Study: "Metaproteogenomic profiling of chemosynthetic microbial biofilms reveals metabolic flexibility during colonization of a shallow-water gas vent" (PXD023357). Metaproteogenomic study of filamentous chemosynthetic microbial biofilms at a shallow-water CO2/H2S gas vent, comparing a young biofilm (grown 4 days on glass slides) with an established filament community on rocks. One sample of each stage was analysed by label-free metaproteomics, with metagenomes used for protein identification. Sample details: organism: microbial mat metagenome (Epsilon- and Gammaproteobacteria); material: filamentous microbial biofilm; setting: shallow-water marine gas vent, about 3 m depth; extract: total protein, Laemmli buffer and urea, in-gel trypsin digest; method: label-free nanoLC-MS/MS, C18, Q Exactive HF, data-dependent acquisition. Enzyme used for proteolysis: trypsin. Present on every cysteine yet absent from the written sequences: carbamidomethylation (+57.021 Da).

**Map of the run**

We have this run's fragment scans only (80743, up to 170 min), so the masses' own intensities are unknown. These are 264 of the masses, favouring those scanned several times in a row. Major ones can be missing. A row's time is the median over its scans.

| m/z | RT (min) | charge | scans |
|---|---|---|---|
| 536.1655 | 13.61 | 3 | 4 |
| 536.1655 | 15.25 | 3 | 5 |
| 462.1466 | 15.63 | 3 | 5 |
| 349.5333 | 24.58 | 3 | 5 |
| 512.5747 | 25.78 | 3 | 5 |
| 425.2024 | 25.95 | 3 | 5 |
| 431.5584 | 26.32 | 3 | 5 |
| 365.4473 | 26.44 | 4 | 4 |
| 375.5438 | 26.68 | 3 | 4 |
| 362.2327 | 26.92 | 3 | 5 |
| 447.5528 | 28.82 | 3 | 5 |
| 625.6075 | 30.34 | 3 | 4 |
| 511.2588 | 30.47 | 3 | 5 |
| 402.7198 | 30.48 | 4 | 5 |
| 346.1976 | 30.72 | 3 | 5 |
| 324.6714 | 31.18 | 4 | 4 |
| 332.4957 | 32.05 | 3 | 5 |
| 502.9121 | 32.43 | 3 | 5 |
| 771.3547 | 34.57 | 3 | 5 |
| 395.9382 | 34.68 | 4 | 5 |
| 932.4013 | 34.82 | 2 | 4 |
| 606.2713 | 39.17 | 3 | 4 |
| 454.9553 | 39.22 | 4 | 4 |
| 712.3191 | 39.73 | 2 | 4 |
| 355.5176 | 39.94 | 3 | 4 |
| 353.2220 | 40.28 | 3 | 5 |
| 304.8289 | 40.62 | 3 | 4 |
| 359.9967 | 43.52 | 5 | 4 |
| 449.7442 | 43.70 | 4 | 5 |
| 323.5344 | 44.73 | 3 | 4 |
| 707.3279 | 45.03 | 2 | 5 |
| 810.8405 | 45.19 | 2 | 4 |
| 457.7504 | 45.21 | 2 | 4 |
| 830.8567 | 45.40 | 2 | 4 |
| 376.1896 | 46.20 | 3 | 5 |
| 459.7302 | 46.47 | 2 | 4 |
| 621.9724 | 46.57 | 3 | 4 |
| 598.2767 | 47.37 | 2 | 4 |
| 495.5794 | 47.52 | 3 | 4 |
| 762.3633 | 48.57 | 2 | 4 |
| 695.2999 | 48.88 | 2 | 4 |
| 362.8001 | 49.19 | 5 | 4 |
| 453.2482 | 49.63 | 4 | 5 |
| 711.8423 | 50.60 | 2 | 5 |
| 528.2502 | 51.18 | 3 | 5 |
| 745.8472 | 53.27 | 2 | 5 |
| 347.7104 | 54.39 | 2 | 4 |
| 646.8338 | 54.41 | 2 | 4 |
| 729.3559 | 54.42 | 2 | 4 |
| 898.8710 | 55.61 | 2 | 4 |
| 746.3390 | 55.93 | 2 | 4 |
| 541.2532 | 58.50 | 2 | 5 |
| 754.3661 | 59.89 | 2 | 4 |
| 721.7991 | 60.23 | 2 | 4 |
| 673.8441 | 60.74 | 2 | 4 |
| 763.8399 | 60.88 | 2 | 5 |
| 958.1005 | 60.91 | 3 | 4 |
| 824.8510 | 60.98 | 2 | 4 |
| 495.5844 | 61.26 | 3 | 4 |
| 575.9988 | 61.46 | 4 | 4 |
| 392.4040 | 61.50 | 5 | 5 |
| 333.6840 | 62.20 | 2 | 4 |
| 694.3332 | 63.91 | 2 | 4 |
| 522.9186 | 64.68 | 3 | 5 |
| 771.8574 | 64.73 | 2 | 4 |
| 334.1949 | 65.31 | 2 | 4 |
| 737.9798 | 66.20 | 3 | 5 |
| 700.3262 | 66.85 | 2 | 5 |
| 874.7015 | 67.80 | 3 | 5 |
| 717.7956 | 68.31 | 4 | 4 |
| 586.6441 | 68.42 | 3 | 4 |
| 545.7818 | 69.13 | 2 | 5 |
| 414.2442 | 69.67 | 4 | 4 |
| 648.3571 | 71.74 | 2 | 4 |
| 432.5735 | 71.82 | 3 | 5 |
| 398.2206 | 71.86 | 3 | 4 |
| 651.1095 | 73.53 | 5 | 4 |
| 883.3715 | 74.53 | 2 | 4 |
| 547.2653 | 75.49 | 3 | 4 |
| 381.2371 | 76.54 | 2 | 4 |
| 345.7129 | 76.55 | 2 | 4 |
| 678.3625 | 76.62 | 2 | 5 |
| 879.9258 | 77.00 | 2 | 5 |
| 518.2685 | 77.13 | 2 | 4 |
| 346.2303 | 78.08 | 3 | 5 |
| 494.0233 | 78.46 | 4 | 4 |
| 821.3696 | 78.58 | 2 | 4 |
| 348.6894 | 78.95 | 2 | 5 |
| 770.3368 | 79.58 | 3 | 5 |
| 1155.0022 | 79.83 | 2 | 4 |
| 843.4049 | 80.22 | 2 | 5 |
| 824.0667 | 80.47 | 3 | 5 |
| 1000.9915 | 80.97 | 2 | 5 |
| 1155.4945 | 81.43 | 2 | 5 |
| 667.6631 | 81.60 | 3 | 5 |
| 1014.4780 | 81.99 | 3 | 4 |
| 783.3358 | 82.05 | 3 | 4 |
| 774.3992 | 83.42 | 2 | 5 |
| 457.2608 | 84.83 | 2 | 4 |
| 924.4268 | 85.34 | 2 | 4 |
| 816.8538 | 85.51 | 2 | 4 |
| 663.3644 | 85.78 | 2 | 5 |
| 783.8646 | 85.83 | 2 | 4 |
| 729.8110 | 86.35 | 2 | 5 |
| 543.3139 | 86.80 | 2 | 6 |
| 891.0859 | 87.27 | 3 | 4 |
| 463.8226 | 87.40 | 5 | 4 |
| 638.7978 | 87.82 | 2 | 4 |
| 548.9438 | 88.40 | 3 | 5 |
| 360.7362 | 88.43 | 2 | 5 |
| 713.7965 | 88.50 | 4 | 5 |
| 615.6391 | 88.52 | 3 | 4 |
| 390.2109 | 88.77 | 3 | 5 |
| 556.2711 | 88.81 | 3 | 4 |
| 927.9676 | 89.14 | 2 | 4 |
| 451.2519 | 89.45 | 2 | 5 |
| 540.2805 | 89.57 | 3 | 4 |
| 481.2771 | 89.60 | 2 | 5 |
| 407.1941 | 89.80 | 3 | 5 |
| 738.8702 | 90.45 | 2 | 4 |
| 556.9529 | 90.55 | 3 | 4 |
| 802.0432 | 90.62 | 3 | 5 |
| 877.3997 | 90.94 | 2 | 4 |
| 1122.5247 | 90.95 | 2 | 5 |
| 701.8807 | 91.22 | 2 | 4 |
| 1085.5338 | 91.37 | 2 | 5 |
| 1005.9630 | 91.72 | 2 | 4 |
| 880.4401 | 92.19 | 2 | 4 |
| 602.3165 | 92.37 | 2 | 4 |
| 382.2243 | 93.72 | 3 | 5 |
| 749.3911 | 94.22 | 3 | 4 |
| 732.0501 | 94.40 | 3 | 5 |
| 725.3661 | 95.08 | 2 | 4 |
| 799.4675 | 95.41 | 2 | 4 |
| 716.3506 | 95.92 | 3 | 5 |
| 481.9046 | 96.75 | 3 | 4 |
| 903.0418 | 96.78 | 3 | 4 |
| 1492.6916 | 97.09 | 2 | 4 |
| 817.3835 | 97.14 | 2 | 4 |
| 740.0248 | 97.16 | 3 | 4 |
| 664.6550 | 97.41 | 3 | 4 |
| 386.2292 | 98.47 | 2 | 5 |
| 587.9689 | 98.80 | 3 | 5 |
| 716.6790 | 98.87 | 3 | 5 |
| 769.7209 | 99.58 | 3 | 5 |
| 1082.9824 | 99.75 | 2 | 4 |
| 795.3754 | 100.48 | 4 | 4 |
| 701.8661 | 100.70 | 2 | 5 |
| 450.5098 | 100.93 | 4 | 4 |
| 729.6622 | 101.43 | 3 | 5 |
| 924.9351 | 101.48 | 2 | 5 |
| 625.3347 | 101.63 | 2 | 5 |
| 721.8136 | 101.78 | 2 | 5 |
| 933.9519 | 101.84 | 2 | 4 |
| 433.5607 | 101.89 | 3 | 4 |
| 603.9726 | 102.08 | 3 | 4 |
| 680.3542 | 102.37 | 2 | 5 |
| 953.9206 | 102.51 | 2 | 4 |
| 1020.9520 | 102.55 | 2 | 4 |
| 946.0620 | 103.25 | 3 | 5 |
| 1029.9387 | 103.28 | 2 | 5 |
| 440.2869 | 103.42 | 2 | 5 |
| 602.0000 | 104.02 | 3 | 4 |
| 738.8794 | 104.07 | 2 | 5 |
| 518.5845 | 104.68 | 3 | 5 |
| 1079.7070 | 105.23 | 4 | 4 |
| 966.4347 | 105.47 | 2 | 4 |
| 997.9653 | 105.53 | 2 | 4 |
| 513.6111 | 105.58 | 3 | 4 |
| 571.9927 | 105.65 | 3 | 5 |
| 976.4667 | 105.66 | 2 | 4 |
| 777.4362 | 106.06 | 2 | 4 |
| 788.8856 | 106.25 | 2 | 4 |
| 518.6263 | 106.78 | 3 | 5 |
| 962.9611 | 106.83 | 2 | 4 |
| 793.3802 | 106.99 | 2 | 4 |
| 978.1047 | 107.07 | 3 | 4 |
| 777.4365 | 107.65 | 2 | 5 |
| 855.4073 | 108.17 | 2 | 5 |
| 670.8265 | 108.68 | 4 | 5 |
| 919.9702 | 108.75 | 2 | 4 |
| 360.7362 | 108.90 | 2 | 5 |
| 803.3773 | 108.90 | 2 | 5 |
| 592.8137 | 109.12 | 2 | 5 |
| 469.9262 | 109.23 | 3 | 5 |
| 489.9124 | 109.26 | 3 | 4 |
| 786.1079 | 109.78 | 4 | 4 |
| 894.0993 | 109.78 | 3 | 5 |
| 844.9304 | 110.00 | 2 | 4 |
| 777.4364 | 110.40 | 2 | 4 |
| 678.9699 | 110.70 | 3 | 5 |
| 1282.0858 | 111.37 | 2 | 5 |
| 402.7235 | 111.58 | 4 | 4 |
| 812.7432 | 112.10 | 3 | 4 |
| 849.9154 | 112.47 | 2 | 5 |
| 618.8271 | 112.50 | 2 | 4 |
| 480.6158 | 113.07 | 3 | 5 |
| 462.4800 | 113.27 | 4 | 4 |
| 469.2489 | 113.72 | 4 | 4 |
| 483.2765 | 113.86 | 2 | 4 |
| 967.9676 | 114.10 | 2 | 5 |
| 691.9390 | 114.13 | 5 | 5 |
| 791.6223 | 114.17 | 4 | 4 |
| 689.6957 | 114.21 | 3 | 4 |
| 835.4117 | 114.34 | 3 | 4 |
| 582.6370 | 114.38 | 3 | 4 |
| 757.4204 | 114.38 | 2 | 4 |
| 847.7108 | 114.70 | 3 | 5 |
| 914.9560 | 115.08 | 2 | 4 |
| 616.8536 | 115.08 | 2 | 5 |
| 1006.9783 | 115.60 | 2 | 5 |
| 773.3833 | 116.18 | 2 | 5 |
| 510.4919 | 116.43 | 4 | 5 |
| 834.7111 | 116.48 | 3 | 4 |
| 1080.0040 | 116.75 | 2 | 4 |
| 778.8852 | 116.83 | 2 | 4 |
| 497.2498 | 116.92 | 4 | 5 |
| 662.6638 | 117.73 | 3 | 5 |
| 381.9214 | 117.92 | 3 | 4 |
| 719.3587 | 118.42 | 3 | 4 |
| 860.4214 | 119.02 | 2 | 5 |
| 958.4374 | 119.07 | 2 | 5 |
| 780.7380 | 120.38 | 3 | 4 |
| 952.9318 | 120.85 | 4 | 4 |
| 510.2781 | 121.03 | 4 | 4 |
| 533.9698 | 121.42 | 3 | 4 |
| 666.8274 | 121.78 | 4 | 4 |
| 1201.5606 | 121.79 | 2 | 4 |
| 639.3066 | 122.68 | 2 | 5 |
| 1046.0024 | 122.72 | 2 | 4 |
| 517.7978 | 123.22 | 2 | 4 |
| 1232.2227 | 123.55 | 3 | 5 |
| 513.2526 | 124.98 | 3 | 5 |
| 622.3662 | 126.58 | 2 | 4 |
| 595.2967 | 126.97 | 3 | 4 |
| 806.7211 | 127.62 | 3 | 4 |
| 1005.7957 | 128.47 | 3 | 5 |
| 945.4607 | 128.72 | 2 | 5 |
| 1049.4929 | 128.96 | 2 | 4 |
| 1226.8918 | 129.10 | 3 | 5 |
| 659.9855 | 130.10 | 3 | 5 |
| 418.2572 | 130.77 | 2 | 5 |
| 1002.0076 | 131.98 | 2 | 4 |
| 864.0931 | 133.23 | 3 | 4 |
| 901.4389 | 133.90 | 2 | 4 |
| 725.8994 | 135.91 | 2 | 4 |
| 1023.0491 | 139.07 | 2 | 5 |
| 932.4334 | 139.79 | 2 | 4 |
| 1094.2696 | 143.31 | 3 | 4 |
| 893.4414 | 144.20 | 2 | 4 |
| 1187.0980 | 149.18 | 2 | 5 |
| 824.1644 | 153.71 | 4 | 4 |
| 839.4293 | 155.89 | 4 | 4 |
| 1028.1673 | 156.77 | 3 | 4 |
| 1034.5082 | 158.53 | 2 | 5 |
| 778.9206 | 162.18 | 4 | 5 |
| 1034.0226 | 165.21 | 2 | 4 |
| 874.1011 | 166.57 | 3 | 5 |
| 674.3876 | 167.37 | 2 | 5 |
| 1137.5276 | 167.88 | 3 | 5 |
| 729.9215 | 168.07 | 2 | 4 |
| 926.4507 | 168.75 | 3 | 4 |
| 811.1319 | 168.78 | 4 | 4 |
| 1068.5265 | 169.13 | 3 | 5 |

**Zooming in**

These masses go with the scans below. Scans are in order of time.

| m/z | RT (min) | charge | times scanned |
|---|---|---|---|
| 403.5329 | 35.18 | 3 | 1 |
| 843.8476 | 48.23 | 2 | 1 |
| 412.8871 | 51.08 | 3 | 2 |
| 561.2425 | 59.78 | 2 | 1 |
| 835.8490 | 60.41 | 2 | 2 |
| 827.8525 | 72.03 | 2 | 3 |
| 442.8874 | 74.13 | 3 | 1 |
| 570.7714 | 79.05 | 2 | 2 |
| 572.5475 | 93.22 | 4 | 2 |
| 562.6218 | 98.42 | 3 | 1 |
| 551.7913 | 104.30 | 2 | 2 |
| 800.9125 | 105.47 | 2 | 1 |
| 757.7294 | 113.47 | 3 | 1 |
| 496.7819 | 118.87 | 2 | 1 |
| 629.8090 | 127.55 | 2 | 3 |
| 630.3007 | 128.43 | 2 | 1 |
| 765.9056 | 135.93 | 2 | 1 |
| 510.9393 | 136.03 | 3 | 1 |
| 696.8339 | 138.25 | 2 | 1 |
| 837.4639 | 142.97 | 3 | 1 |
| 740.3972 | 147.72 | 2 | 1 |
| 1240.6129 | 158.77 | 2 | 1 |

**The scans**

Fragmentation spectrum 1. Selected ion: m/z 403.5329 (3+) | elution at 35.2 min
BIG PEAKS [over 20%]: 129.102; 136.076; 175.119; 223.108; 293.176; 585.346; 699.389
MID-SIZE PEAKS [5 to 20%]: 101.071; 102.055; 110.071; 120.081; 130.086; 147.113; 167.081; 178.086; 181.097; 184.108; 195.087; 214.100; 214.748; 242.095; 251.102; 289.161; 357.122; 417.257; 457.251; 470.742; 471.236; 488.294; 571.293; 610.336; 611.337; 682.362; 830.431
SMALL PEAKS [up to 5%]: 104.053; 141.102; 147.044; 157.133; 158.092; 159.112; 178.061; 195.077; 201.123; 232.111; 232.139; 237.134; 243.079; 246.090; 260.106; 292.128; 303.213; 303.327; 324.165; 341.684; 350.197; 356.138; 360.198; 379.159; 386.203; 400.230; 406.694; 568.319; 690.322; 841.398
Match: SYQMNPANRK
ID confidence: 0.99
Matched peaks:
mz,ion
101.071,imm. Q
104.053,imm. M
129.102,y1-H2O
130.086,y1-NH3
136.076,imm. Y
147.113,y1
223.108,a2
232.111,internal-QM-CO
246.090,internal-MN
251.102,b2
260.106,internal-QM
292.128,internal-YQ
293.176,y5(2+)
303.213,y2
341.684,y6-NH3(2+)
350.197,y6(2+)
379.159,b3
400.230,y3-NH3
417.257,y3
471.236,y8-NH3(2+)
488.294,y4
568.319,y5-NH3
585.346,y5
682.362,y6-NH3
699.389,y6
830.431,y7

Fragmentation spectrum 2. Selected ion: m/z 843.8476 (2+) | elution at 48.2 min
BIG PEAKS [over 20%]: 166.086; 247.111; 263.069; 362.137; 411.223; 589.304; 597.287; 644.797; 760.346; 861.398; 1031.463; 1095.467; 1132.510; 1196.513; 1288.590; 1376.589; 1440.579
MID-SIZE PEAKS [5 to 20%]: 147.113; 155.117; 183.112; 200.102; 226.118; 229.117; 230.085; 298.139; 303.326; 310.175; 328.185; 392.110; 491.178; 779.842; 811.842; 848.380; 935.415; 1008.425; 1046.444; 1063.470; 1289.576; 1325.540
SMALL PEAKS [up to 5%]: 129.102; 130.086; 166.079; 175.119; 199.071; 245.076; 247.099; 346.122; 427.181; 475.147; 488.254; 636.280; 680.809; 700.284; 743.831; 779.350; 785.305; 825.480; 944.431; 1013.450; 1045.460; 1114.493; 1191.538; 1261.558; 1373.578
Match: VM(+15.99)DETSM(+15.99)TYGETYK
ID confidence: 0.99
Matched peaks:
mz,ion
129.102,y1-H2O
130.086,y1-NH3
147.113,y1
183.112,b2-CH4SO
247.111,b2
298.139,b3-CH4SO
310.175,y2
346.122,internal-DET
362.137,b3
392.110,internal-M(+15.99)DE
411.223,y3
427.181,b4-CH4SO
491.178,b4
597.287,y5
760.346,y6
785.305,y13-H2O(2+)
811.842,precursor-CH4SO(2+)
861.398,y7
944.431,y8-CH4SO
1008.425,y8
1031.463,y9-CH4SO
1095.467,y9
1132.510,y10-CH4SO
1196.513,y10
1261.558,y11-CH4SO
1376.589,y12-CH4SO
1440.579,y12

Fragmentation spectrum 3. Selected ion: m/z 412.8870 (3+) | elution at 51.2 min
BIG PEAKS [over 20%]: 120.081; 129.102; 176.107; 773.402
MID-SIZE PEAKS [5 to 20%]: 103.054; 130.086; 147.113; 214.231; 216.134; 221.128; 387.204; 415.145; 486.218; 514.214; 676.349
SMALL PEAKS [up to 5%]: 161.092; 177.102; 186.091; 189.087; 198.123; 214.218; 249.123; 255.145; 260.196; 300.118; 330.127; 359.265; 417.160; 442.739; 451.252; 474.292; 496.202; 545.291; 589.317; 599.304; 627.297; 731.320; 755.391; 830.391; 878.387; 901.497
Match: FTSKPSDDVLK
ID confidence: 0.99
Matched peaks:
mz,ion
120.081,imm. F
129.102,y1-H2O
130.086,y1-NH3
147.113,y1
161.092,internal-TS-CO
189.087,internal-TS
198.123,internal-SK-H2O
216.134,internal-SK
221.128,a2
249.123,b2
260.196,y2
300.118,internal-PSD
330.127,internal-DDV
359.265,y3
387.204,y7(2+)
415.145,internal-PSDD
417.160,internal-SDDV
442.739,y8-NH3(2+)
451.252,y8(2+)
474.292,y4
514.214,internal-PSDDV
545.291,y10(2+)
589.317,y5
627.297,internal-PSDDVL
676.349,y6
755.391,y7-H2O
773.402,y7
878.387,b8
901.497,y8

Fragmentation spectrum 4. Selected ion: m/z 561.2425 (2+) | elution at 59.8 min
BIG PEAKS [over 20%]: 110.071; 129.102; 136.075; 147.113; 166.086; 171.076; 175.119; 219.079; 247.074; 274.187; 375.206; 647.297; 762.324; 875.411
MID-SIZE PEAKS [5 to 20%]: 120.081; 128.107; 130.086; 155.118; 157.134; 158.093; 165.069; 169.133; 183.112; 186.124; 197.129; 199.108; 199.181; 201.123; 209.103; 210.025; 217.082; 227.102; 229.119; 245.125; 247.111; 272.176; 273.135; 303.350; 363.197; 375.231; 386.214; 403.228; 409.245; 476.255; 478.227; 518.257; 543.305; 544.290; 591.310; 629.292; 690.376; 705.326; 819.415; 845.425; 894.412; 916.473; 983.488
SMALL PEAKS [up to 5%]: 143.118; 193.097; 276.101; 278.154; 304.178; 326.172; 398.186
Match: DMIDEDEVR
ID confidence: 0.99
Matched peaks:
mz,ion
158.093,y1-NH3
175.119,y1
219.079,a2
247.074,b2
274.187,y2
403.228,y3
518.257,y4
629.292,y5-H2O
647.297,y5
762.324,y6
875.411,y7

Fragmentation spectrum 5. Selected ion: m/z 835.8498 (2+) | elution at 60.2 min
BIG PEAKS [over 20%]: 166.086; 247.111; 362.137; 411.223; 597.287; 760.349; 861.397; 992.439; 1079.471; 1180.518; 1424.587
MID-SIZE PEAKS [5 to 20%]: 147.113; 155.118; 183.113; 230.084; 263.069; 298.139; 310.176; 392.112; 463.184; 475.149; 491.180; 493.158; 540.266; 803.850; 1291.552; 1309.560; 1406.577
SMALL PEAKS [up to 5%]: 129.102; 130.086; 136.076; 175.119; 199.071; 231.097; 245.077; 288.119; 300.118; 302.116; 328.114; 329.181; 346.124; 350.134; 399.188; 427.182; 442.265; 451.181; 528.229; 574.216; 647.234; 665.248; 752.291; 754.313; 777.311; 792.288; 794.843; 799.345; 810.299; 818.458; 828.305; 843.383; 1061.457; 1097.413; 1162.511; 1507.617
Relative to scan 2, the neutral mass is about 16.00 Da lighter. Recurring here: scan 2's b3, b4, y1, y2, y3, y5, y6 and y7. Moved by the same mass: that scan's y8 to 992.439, y9 to 1079.471, y10 to 1180.518, y12 to 1424.587.
Match: VM(+15.99)DETSMTYGETYK
ID confidence: 0.99
Matched peaks:
mz,ion
129.102,y1-H2O
130.086,y1-NH3
136.076,imm. Y
147.113,y1
183.113,b2-CH4SO
231.097,internal-ET
245.077,internal-DE
247.111,b2
263.069,internal-M(+15.99)D
288.119,internal-GET
298.139,b3-CH4SO
310.176,y2
328.114,internal-DET-H2O
346.124,internal-DET
350.134,internal-YGE
362.137,b3
392.112,internal-M(+15.99)DE
411.223,y3
427.182,b4-CH4SO
451.181,internal-TYGE
463.184,a4
491.180,b4
493.158,internal-M(+15.99)DET
528.229,b5-CH4SO
540.266,y4
574.216,b5-H2O
597.287,y5
760.349,y6
777.311,y13-H2O(2+)
792.288,b7-H2O
803.850,precursor-CH4SO(2+)
810.299,b7
843.383,y7-H2O
861.397,y7
992.439,y8
1061.457,y9-H2O
1079.471,y9
1162.511,y10-H2O
1180.518,y10
1291.552,y11-H2O
1309.560,y11
1406.577,y12-H2O
1424.587,y12
1507.617,y13-CH4SO

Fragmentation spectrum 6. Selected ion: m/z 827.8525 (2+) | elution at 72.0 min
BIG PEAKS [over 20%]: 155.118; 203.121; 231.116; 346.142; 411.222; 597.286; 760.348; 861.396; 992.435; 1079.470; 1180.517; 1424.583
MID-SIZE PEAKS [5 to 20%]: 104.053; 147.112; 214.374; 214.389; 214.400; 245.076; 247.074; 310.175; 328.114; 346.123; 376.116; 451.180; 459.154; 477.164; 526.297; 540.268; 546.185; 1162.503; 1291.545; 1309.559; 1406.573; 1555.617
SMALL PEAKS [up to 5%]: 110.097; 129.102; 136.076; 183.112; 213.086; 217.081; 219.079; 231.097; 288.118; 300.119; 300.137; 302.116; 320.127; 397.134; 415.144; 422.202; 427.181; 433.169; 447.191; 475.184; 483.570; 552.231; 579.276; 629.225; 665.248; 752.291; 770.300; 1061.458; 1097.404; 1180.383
Relative to scan 5, the neutral mass is about 15.99 Da lighter. The peaks in common include scan 5's y5, y6, y7, y8, y9, y10, y11 and y12. Moved by the same mass: that scan's b2 to 231.116, b3 to 346.142, b4 to 475.184.
Match: VMDETSMTYGETYK
ID confidence: 0.99
Matched peaks:
mz,ion
104.053,imm. M
129.102,y1-H2O
136.076,imm. Y
147.112,y1
203.121,a2
213.086,internal-ET-H2O
217.081,internal-DE-CO
219.079,internal-SM
231.097,internal-ET
231.116,b2
245.076,internal-DE
247.074,internal-MD
288.118,internal-GET
302.116,internal-TSM-H2O
310.175,y2
320.127,internal-TSM
328.114,internal-DET-H2O
346.123,internal-DET
346.142,b3
376.116,internal-MDE
411.222,y3
447.191,a4
451.180,internal-TYGE
475.184,b4
477.164,internal-MDET
540.268,y4
579.276,y5-H2O
597.286,y5
760.348,y6
861.396,y7
992.435,y8
1061.458,y9-H2O
1079.470,y9
1162.503,y10-H2O
1180.517,y10
1291.545,y11-H2O
1309.559,y11
1406.573,y12-H2O
1424.583,y12
1555.617,y13

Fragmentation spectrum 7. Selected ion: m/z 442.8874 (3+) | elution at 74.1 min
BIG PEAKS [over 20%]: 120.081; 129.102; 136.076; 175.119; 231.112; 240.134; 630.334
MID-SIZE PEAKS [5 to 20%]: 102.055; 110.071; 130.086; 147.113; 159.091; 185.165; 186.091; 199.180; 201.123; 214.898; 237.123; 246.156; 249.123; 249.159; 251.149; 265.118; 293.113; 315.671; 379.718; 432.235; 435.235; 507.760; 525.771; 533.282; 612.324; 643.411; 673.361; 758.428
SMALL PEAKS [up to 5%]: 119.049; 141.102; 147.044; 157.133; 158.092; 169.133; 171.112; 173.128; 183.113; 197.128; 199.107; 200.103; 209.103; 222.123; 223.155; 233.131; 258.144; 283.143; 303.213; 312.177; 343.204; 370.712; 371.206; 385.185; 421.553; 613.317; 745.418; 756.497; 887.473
Match: EFYEKPTWAR
ID confidence: 0.99
Matched peaks:
mz,ion
102.055,a1
120.081,imm. F
136.076,imm. Y
158.092,y1-NH3
159.091,imm. W
171.112,internal-PT-CO
175.119,y1
199.107,internal-PT
240.134,internal-EK-H2O
246.156,y2
249.123,a2
258.144,internal-EK
265.118,internal-YE-CO
293.113,internal-YE
315.671,y5(2+)
370.712,y6-H2O(2+)
371.206,y6-NH3(2+)
379.718,y6(2+)
385.185,internal-PTW
432.235,y3
435.235,y7-H2O(2+)
525.771,y8(2+)
533.282,y4
612.324,y5-H2O
630.334,y5
758.428,y6
887.473,y7

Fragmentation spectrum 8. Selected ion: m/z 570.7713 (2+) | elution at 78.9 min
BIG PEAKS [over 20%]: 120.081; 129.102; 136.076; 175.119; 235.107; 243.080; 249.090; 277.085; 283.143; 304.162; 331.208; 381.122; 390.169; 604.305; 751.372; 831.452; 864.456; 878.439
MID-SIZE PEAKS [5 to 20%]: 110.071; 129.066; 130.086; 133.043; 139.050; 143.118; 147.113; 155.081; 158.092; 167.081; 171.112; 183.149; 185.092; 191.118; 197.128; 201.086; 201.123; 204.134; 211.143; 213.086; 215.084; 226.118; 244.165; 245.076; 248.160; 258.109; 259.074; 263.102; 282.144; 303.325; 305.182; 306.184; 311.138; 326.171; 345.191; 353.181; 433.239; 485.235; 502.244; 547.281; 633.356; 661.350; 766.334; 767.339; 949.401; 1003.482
Match: M(+15.99)ELFGTDGVR
ID confidence: 0.99
Matched peaks:
mz,ion
120.081,imm. F
158.092,y1-NH3
175.119,y1
213.086,b2-CH4SO
249.090,a2
259.074,b2-H2O
277.085,b2
326.171,b3-CH4SO
331.208,y3
390.169,b3
547.281,y5
604.305,y6
751.372,y7
864.456,y8

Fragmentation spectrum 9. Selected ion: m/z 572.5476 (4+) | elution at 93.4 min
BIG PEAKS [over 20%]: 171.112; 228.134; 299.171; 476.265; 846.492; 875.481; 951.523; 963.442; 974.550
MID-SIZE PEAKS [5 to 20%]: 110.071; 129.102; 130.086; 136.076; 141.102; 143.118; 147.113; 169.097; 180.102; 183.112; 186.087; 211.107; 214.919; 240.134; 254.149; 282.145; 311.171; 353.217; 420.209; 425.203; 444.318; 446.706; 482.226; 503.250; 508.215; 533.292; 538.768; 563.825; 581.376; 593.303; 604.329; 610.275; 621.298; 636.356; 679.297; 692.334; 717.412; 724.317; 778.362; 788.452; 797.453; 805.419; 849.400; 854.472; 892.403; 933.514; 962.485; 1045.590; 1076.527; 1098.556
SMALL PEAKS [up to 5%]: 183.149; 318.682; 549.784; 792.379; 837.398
Match: INAVAHACPAALM(+15.99)PGSEHLALK
ID confidence: 0.99
Matched peaks:
mz,ion
110.071,imm. H
129.102,y1-H2O
130.086,y1-NH3
147.113,y1
211.107,b2-NH3
228.134,b2
240.134,internal-PAA
282.145,b3-NH3
299.171,b3
353.217,internal-PAAL
444.318,y4
476.265,y9(2+)
503.250,b10(2+)
508.215,internal-PGSEH
538.768,b11(2+)
549.784,y10(2+)
581.376,y5
621.298,internal-PGSEHL
797.453,y7
837.398,b8
854.472,y8
933.514,y9-H2O
951.523,y9
1076.527,b11
1098.556,y10

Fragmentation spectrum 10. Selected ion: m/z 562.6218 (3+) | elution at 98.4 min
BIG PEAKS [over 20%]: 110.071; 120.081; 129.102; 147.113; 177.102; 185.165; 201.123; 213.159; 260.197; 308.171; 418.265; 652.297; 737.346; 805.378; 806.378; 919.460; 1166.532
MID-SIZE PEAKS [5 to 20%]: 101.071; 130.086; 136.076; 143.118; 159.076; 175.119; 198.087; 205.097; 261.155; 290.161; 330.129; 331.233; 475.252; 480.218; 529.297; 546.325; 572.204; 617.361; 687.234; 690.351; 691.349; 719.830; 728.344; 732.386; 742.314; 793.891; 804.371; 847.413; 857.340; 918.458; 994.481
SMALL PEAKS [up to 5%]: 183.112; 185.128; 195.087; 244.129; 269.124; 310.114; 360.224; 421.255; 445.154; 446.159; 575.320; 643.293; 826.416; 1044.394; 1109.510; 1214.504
Match: VIGIHGN(+0.98)FDDAQSALK
ID confidence: 0.99
Matched peaks:
mz,ion
101.071,imm. Q
110.071,imm. H
120.081,imm. F
129.102,y1-H2O
130.086,y1-NH3
147.113,y1
159.076,internal-SA
185.128,internal-AL
185.165,a2
195.087,internal-HG
201.123,y4-NH3(2+)
213.159,b2
260.197,y2
308.171,internal-GIH
310.114,internal-HGN(+0.98)
331.233,y3
418.265,y4
421.255,internal-IGIH
529.297,y5-NH3
546.325,y5
617.361,y6
643.293,y12-H2O(2+)
652.297,y12(2+)
728.344,y14-H2O(2+)
732.386,y7
737.346,y14(2+)
793.891,y15(2+)
847.413,y8
994.481,y9
1109.510,y10
1166.532,y11

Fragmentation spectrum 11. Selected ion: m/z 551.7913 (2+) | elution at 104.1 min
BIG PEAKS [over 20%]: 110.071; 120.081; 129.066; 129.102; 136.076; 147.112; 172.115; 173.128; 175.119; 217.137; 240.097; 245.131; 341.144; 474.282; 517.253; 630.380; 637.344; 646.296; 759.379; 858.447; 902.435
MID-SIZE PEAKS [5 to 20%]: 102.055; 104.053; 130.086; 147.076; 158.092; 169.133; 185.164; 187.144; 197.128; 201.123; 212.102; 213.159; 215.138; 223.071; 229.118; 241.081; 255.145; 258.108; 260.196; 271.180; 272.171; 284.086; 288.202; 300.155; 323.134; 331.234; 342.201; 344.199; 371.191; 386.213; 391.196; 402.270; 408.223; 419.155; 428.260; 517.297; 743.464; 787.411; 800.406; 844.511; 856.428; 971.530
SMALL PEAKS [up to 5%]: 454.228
Match: MIVIEMNPR
ID confidence: 0.99
Matched peaks:
mz,ion
102.055,imm. E
104.053,imm. M
158.092,y1-NH3
175.119,y1
217.137,a2
245.131,b2
255.145,y2-NH3
272.171,y2
342.201,internal-VIE
344.199,b3
371.191,y6-H2O(2+)
386.213,y3
517.253,y4
646.296,y5
759.379,y6
858.447,y7
971.530,y8

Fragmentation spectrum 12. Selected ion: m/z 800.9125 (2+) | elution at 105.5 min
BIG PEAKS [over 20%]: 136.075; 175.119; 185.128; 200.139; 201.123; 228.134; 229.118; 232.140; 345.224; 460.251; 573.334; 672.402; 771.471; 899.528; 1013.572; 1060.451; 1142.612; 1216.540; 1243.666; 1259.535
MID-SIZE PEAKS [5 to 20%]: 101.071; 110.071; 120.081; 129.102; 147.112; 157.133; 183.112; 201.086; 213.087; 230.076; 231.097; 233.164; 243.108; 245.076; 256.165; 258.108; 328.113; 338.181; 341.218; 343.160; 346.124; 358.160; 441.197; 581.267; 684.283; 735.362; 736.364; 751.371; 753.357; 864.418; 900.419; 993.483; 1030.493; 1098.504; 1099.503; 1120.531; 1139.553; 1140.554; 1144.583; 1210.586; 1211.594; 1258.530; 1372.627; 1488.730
Match: IDETENQVVIDIGR
ID confidence: 0.99
Matched peaks:
mz,ion
101.071,imm. Q
175.119,y1
200.139,internal-QV-CO
201.123,a2
213.087,internal-ET-H2O
228.134,internal-QV
229.118,b2
231.097,internal-ET
232.140,y2
243.108,internal-NQ
245.076,internal-DE
328.113,internal-DET-H2O
345.224,y3
346.124,internal-DET
358.160,b3
441.197,b4-H2O
460.251,y4
573.334,y5
672.402,y6
684.283,b6-H2O
735.362,y13-H2O(2+)
771.471,y7
899.528,y8
1013.572,y9
1142.612,y10
1243.666,y11

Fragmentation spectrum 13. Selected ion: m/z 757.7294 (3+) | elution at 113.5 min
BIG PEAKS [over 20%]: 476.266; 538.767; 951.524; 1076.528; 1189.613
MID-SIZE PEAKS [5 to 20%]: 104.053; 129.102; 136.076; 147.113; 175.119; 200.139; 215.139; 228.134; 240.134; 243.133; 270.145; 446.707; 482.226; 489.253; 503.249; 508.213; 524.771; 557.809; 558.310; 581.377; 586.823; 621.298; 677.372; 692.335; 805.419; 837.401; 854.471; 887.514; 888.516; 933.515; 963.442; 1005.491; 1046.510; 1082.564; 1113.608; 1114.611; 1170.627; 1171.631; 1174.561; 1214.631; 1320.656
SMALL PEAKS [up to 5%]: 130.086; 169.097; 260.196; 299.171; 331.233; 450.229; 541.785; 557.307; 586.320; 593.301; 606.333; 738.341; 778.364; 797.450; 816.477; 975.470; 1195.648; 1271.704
Against scan 9, the neutral mass is about 15.99 Da lighter. Recurring here: scan 9's b11, b11(2+), y1, y5, y7, y8, y9 and y9(2+). Shifted by that mass, divided by the ion's charge: scan 9's y10 to 1082.564, y10(2+) to 541.785.
Match: INAVAHACPAALMPGSEHLALK
ID confidence: 0.99
Matched peaks:
mz,ion
104.053,imm. M
129.102,y1-H2O
130.086,y1-NH3
147.113,y1
169.097,internal-PA
200.139,a2
228.134,b2
240.134,internal-PAA
260.196,y2
299.171,b3
331.233,y3
476.266,y9(2+)
503.249,b10(2+)
508.213,internal-PGSEH
538.767,b11(2+)
541.785,y10(2+)
581.377,y5
606.333,b6
621.298,internal-PGSEHL
677.372,b7
797.450,y7
837.401,b8
854.471,y8
933.515,y9-H2O
951.524,y9
1005.491,b10
1076.528,b11
1082.564,y10
1189.613,b12
1195.648,y11
1320.656,b13

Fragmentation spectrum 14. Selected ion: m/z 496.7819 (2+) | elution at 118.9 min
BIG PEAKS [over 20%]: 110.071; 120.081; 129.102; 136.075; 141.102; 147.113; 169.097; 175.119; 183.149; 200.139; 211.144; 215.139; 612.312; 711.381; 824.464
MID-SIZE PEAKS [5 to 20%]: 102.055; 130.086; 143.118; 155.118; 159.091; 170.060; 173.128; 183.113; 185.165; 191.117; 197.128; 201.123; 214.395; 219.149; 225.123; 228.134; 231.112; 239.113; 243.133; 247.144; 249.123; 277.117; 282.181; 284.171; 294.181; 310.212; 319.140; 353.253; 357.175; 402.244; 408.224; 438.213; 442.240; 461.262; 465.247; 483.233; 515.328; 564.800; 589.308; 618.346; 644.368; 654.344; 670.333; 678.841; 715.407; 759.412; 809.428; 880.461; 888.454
Match: APLVFGNFK
ID confidence: 0.99
Matched peaks:
mz,ion
120.081,imm. F
129.102,y1-H2O
130.086,y1-NH3
141.102,a2
147.113,y1
169.097,b2
183.149,internal-PL-CO
211.144,internal-PL
219.149,internal-VF-CO
247.144,internal-VF
282.181,b3
294.181,y2
310.212,internal-PLV
319.140,internal-FGN
408.224,y3
461.262,y8(2+)
465.247,y4
612.312,y5
711.381,y6
824.464,y7

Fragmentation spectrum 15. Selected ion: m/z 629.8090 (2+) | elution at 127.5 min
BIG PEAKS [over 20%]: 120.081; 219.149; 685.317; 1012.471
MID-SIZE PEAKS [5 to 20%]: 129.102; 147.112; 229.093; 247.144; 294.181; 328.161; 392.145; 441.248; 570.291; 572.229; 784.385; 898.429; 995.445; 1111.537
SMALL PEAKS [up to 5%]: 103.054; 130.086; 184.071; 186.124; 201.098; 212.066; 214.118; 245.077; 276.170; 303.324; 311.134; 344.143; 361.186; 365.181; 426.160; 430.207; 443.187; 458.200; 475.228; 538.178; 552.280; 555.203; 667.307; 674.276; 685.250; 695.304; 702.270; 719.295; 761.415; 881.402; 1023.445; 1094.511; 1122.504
Match: FVNNVDEFFK
ID confidence: 0.99
Matched peaks:
mz,ion
120.081,imm. F
129.102,y1-H2O
130.086,y1-NH3
147.112,y1
186.124,internal-VN-CO
201.098,internal-NN-CO
214.118,internal-VN
219.149,a2
229.093,internal-NN
245.077,internal-DE
247.144,b2
276.170,y2-H2O
294.181,y2
328.161,internal-VNN
344.143,internal-VDE
361.186,b3
392.145,internal-DEF
441.248,y3
443.187,internal-NNVD
458.200,b4-NH3
475.228,b4
552.280,y4-H2O
570.291,y4
667.307,y5-H2O
685.317,y5
784.385,y6
881.402,y7-NH3
898.429,y7
995.445,y8-NH3
1012.471,y8
1111.537,y9

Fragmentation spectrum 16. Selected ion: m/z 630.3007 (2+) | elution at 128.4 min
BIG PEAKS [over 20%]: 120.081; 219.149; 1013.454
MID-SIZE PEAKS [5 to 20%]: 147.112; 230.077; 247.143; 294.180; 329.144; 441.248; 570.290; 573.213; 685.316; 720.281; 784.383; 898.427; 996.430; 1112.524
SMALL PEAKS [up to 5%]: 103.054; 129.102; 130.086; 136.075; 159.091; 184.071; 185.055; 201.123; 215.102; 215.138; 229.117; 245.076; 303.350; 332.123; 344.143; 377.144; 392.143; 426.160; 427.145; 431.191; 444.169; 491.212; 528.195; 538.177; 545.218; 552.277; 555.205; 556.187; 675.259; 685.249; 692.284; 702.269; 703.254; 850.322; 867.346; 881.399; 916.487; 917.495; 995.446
Against scan 15, this peptide measures about 0.98 Da heavier. Recurring here: scan 15's b2, y1, y2, y3, y4, y5, y6 and y7. Moved by the same mass: scan 15's y8 to 1013.454, y9 to 1112.524.
Match: FVN(+0.98)NVDEFFK
ID confidence: 0.99
Matched peaks:
mz,ion
120.081,imm. F
129.102,y1-H2O
130.086,y1-NH3
147.112,y1
215.102,internal-VN(+0.98)
219.149,a2
230.077,internal-N(+0.98)N
245.076,internal-DE
247.143,b2
294.180,y2
329.144,internal-VN(+0.98)N
344.143,internal-VDE
392.143,internal-DEF
441.248,y3
444.169,internal-N(+0.98)NVD
491.212,internal-VDEF
552.277,y4-H2O
570.290,y4
685.316,y5
784.383,y6
881.399,y7-NH3
898.427,y7
995.446,y8-H2O
996.430,y8-NH3
1013.454,y8
1112.524,y9

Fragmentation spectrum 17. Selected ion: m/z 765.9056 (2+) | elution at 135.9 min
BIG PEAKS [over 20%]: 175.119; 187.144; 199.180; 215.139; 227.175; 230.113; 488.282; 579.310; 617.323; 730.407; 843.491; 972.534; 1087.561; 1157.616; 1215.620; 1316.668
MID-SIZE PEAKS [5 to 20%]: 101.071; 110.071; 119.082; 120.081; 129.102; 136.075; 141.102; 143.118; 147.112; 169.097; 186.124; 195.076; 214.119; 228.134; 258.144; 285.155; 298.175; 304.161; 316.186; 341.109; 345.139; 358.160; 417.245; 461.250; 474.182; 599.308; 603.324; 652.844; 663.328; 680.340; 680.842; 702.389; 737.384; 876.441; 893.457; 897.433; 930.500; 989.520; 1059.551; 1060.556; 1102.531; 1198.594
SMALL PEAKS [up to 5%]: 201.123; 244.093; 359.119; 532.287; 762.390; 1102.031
Match: TITQDELLEAIER
ID confidence: 0.99
Matched peaks:
mz,ion
101.071,imm. Q
175.119,y1
187.144,a2
199.180,internal-LL-CO
215.139,b2
227.175,internal-LL
230.113,internal-TQ
244.093,internal-QD
298.175,b3-H2O
304.161,y2
316.186,b3
345.139,internal-TQD
358.160,internal-DEL
417.245,y3
474.182,internal-TQDE
488.282,y4
599.308,y5-H2O
617.323,y5
730.407,y6
843.491,y7
972.534,y8
1087.561,y9
1198.594,y10-NH3
1215.620,y10
1316.668,y11

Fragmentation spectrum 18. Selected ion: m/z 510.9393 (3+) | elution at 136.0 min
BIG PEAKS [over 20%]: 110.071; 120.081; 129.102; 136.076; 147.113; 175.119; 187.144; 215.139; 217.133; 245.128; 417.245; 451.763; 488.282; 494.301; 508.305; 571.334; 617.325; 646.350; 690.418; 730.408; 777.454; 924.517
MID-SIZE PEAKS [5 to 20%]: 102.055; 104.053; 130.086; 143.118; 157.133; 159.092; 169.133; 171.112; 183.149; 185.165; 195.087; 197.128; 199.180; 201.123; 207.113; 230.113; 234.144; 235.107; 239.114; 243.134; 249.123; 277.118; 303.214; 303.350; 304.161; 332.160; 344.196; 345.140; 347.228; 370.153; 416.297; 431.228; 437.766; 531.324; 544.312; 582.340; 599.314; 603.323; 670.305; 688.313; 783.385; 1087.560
Same neutral mass as scan 17, in a different charge state and at about the same time. Recurring here: that scan's b2, y1, y2, y3, y4, y5, y6 and y9.
Match: TITQDELLEAIER
ID confidence: 0.99
Matched peaks:
mz,ion
102.055,imm. E
175.119,y1
187.144,a2
197.128,b2-H2O
215.139,b2
304.161,y2
345.140,internal-TQD
417.245,y3
488.282,y4
599.314,y5-H2O
617.325,y5
670.305,b6-H2O
688.313,b6
730.408,y6
783.385,b7-H2O
1087.560,y9

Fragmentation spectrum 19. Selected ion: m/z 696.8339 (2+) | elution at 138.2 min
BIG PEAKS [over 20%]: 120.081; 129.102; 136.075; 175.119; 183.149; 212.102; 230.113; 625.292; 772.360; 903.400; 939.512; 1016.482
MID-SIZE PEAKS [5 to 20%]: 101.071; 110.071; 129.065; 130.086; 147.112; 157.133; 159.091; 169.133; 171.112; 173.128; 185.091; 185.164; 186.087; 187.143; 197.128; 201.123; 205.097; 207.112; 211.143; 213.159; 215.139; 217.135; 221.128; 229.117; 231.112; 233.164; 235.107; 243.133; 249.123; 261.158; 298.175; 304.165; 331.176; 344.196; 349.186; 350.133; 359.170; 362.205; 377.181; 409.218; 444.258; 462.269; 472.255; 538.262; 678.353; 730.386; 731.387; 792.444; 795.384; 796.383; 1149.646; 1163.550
Match: GATFLMFSEYAR
ID confidence: 0.99
Matched peaks:
mz,ion
101.071,a2
120.081,imm. F
129.065,b2
136.075,imm. Y
175.119,y1
207.112,internal-FS-CO
212.102,b3-H2O
221.128,internal-TF-CO
230.113,b3
231.112,internal-TF-H2O
233.164,internal-FL-CO
235.107,internal-FS
249.123,internal-TF
261.158,internal-FL
344.196,internal-TFL-H2O
349.186,a4
359.170,b4-H2O
362.205,internal-TFL
377.181,b4
409.218,y3
472.255,b5-H2O
538.262,y4
625.292,y5
772.360,y6
903.400,y7
1016.482,y8
1163.550,y9

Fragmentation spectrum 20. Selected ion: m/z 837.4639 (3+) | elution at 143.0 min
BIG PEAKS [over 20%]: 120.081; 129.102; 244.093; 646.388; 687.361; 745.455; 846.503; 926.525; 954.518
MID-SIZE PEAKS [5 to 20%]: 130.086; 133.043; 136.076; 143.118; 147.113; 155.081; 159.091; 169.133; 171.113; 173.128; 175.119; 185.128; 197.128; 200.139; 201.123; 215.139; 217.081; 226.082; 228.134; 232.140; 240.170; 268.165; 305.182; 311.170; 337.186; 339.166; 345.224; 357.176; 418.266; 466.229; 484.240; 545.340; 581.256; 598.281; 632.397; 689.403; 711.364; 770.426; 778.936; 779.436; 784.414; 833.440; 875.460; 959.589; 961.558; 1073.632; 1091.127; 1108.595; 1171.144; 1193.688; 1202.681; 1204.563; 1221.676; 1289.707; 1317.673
Match: GICSLRPGIPGLSENITVTSIIGR
ID confidence: 0.99
Matched peaks:
mz,ion
133.043,imm. C(cam)
143.118,a2
155.081,internal-PG
171.113,b2
173.128,internal-SL-CO
175.119,y1
197.128,internal-IT-H2O
200.139,internal-NI-CO
201.123,internal-SL
215.139,internal-IT
217.081,internal-SE
226.082,internal-EN-H2O
228.134,internal-NI
232.140,y2
244.093,internal-EN
268.165,internal-PGI
339.166,internal-ENI-H2O
345.224,y3
357.176,internal-ENI
484.240,internal-PGLSE
545.340,y5
598.281,internal-PGLSEN
646.388,y6
687.361,b6
745.455,y7
770.426,y15-NH3(2+)
778.936,y15(2+)
779.436,y15(2+) 13C
784.414,b7
846.503,y8
926.525,a9
954.518,b9
959.589,y9
1073.632,y10
1108.595,b11
1193.688,a12
1202.681,y11
1221.676,b12
1289.707,y12

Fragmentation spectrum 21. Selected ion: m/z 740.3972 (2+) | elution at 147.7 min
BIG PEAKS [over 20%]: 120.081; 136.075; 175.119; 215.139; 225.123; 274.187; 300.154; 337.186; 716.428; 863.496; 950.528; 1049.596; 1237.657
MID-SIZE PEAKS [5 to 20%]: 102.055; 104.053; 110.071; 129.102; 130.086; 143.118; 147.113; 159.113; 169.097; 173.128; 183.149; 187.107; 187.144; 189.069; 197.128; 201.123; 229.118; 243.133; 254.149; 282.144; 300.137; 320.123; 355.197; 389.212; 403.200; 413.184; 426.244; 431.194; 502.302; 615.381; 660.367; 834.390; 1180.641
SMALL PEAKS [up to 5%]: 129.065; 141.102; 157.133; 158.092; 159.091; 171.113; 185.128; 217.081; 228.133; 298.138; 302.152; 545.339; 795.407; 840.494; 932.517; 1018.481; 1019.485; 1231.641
Match: ELGMVSFTLIDVR
ID confidence: 0.99
Matched peaks:
mz,ion
102.055,a1
104.053,imm. M
120.081,imm. F
143.118,internal-LG-CO
158.092,y1-NH3
159.113,internal-VS-CO
169.097,internal-VS-H2O
171.113,internal-LG
175.119,y1
187.107,internal-VS
189.069,internal-GM
201.123,internal-ID-CO
215.139,a2
225.123,b2-H2O
229.118,internal-ID
243.133,b2
274.187,y2
282.144,b3-H2O
300.154,b3
302.152,internal-LGM
389.212,y3
403.200,a4
413.184,b4-H2O
431.194,b4
502.302,y4
615.381,y5
716.428,y6
863.496,y7
932.517,y8-H2O
950.528,y8
1049.596,y9
1180.641,y10
1237.657,y11

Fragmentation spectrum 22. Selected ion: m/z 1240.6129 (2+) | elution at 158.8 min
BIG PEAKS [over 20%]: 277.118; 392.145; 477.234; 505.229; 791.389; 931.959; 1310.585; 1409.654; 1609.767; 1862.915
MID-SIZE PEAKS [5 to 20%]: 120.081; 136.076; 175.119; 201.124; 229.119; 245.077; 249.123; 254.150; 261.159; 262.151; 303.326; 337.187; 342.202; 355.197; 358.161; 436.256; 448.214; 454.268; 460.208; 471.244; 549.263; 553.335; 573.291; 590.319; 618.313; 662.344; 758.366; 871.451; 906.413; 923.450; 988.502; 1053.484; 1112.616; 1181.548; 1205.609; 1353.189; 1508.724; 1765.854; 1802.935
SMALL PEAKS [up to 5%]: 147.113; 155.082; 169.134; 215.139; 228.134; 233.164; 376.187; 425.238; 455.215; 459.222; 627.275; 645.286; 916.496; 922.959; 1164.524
Match: FEDIIPGVTVVEQFDELTGESR
ID confidence: 0.99
Matched peaks:
mz,ion
120.081,imm. F
155.082,internal-PG
175.119,y1
201.124,internal-VT
215.139,internal-LT
229.119,internal-DI
245.077,internal-ED
249.123,a2
254.150,internal-PGV
262.151,y2
277.118,b2
342.202,internal-DII
355.197,internal-PGVT
358.161,internal-EDI
392.145,b3
448.214,y4
454.268,internal-PGVTV
471.244,internal-EDII
477.234,a4
505.229,b4
549.263,y5
553.335,internal-PGVTVV
590.319,a5
618.313,b5
662.344,y6
791.389,y7
871.451,b8
906.413,y8
922.959,y17-H2O(2+)
923.450,y17-NH3(2+)
931.959,y17(2+)
988.502,y18(2+)
1053.484,y9
1164.524,y10-NH3
1181.548,y10
1310.585,y11
1409.654,y12
1508.724,y13
1609.767,y14
1765.854,y16
1862.915,y17

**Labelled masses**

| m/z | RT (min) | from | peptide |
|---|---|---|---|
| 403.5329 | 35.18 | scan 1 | SYQMNPANRK |
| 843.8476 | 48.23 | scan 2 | VM(+15.99)DETSM(+15.99)TYGETYK |
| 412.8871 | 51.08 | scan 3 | FTSKPSDDVLK |
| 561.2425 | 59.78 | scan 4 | DMIDEDEVR |
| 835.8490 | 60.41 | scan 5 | VM(+15.99)DETSMTYGETYK |
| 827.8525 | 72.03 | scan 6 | VMDETSMTYGETYK |
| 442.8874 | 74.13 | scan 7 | EFYEKPTWAR |
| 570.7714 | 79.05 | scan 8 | M(+15.99)ELFGTDGVR |
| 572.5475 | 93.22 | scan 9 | INAVAHACPAALM(+15.99)PGSEHLALK |
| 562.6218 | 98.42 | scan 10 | VIGIHGN(+0.98)FDDAQSALK |
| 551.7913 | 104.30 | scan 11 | MIVIEMNPR |
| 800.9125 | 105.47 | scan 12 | IDETENQVVIDIGR |
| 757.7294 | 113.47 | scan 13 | INAVAHACPAALMPGSEHLALK |
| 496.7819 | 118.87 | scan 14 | APLVFGNFK |
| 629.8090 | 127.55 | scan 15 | FVNNVDEFFK |
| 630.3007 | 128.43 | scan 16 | FVN(+0.98)NVDEFFK |
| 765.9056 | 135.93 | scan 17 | TITQDELLEAIER |
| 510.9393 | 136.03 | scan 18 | TITQDELLEAIER |
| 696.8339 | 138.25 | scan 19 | GATFLMFSEYAR |
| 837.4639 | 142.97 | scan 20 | GICSLRPGIPGLSENITVTSIIGR |
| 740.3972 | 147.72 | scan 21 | ELGMVSFTLIDVR |
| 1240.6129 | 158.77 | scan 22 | FEDIIPGVTVVEQFDELTGESR |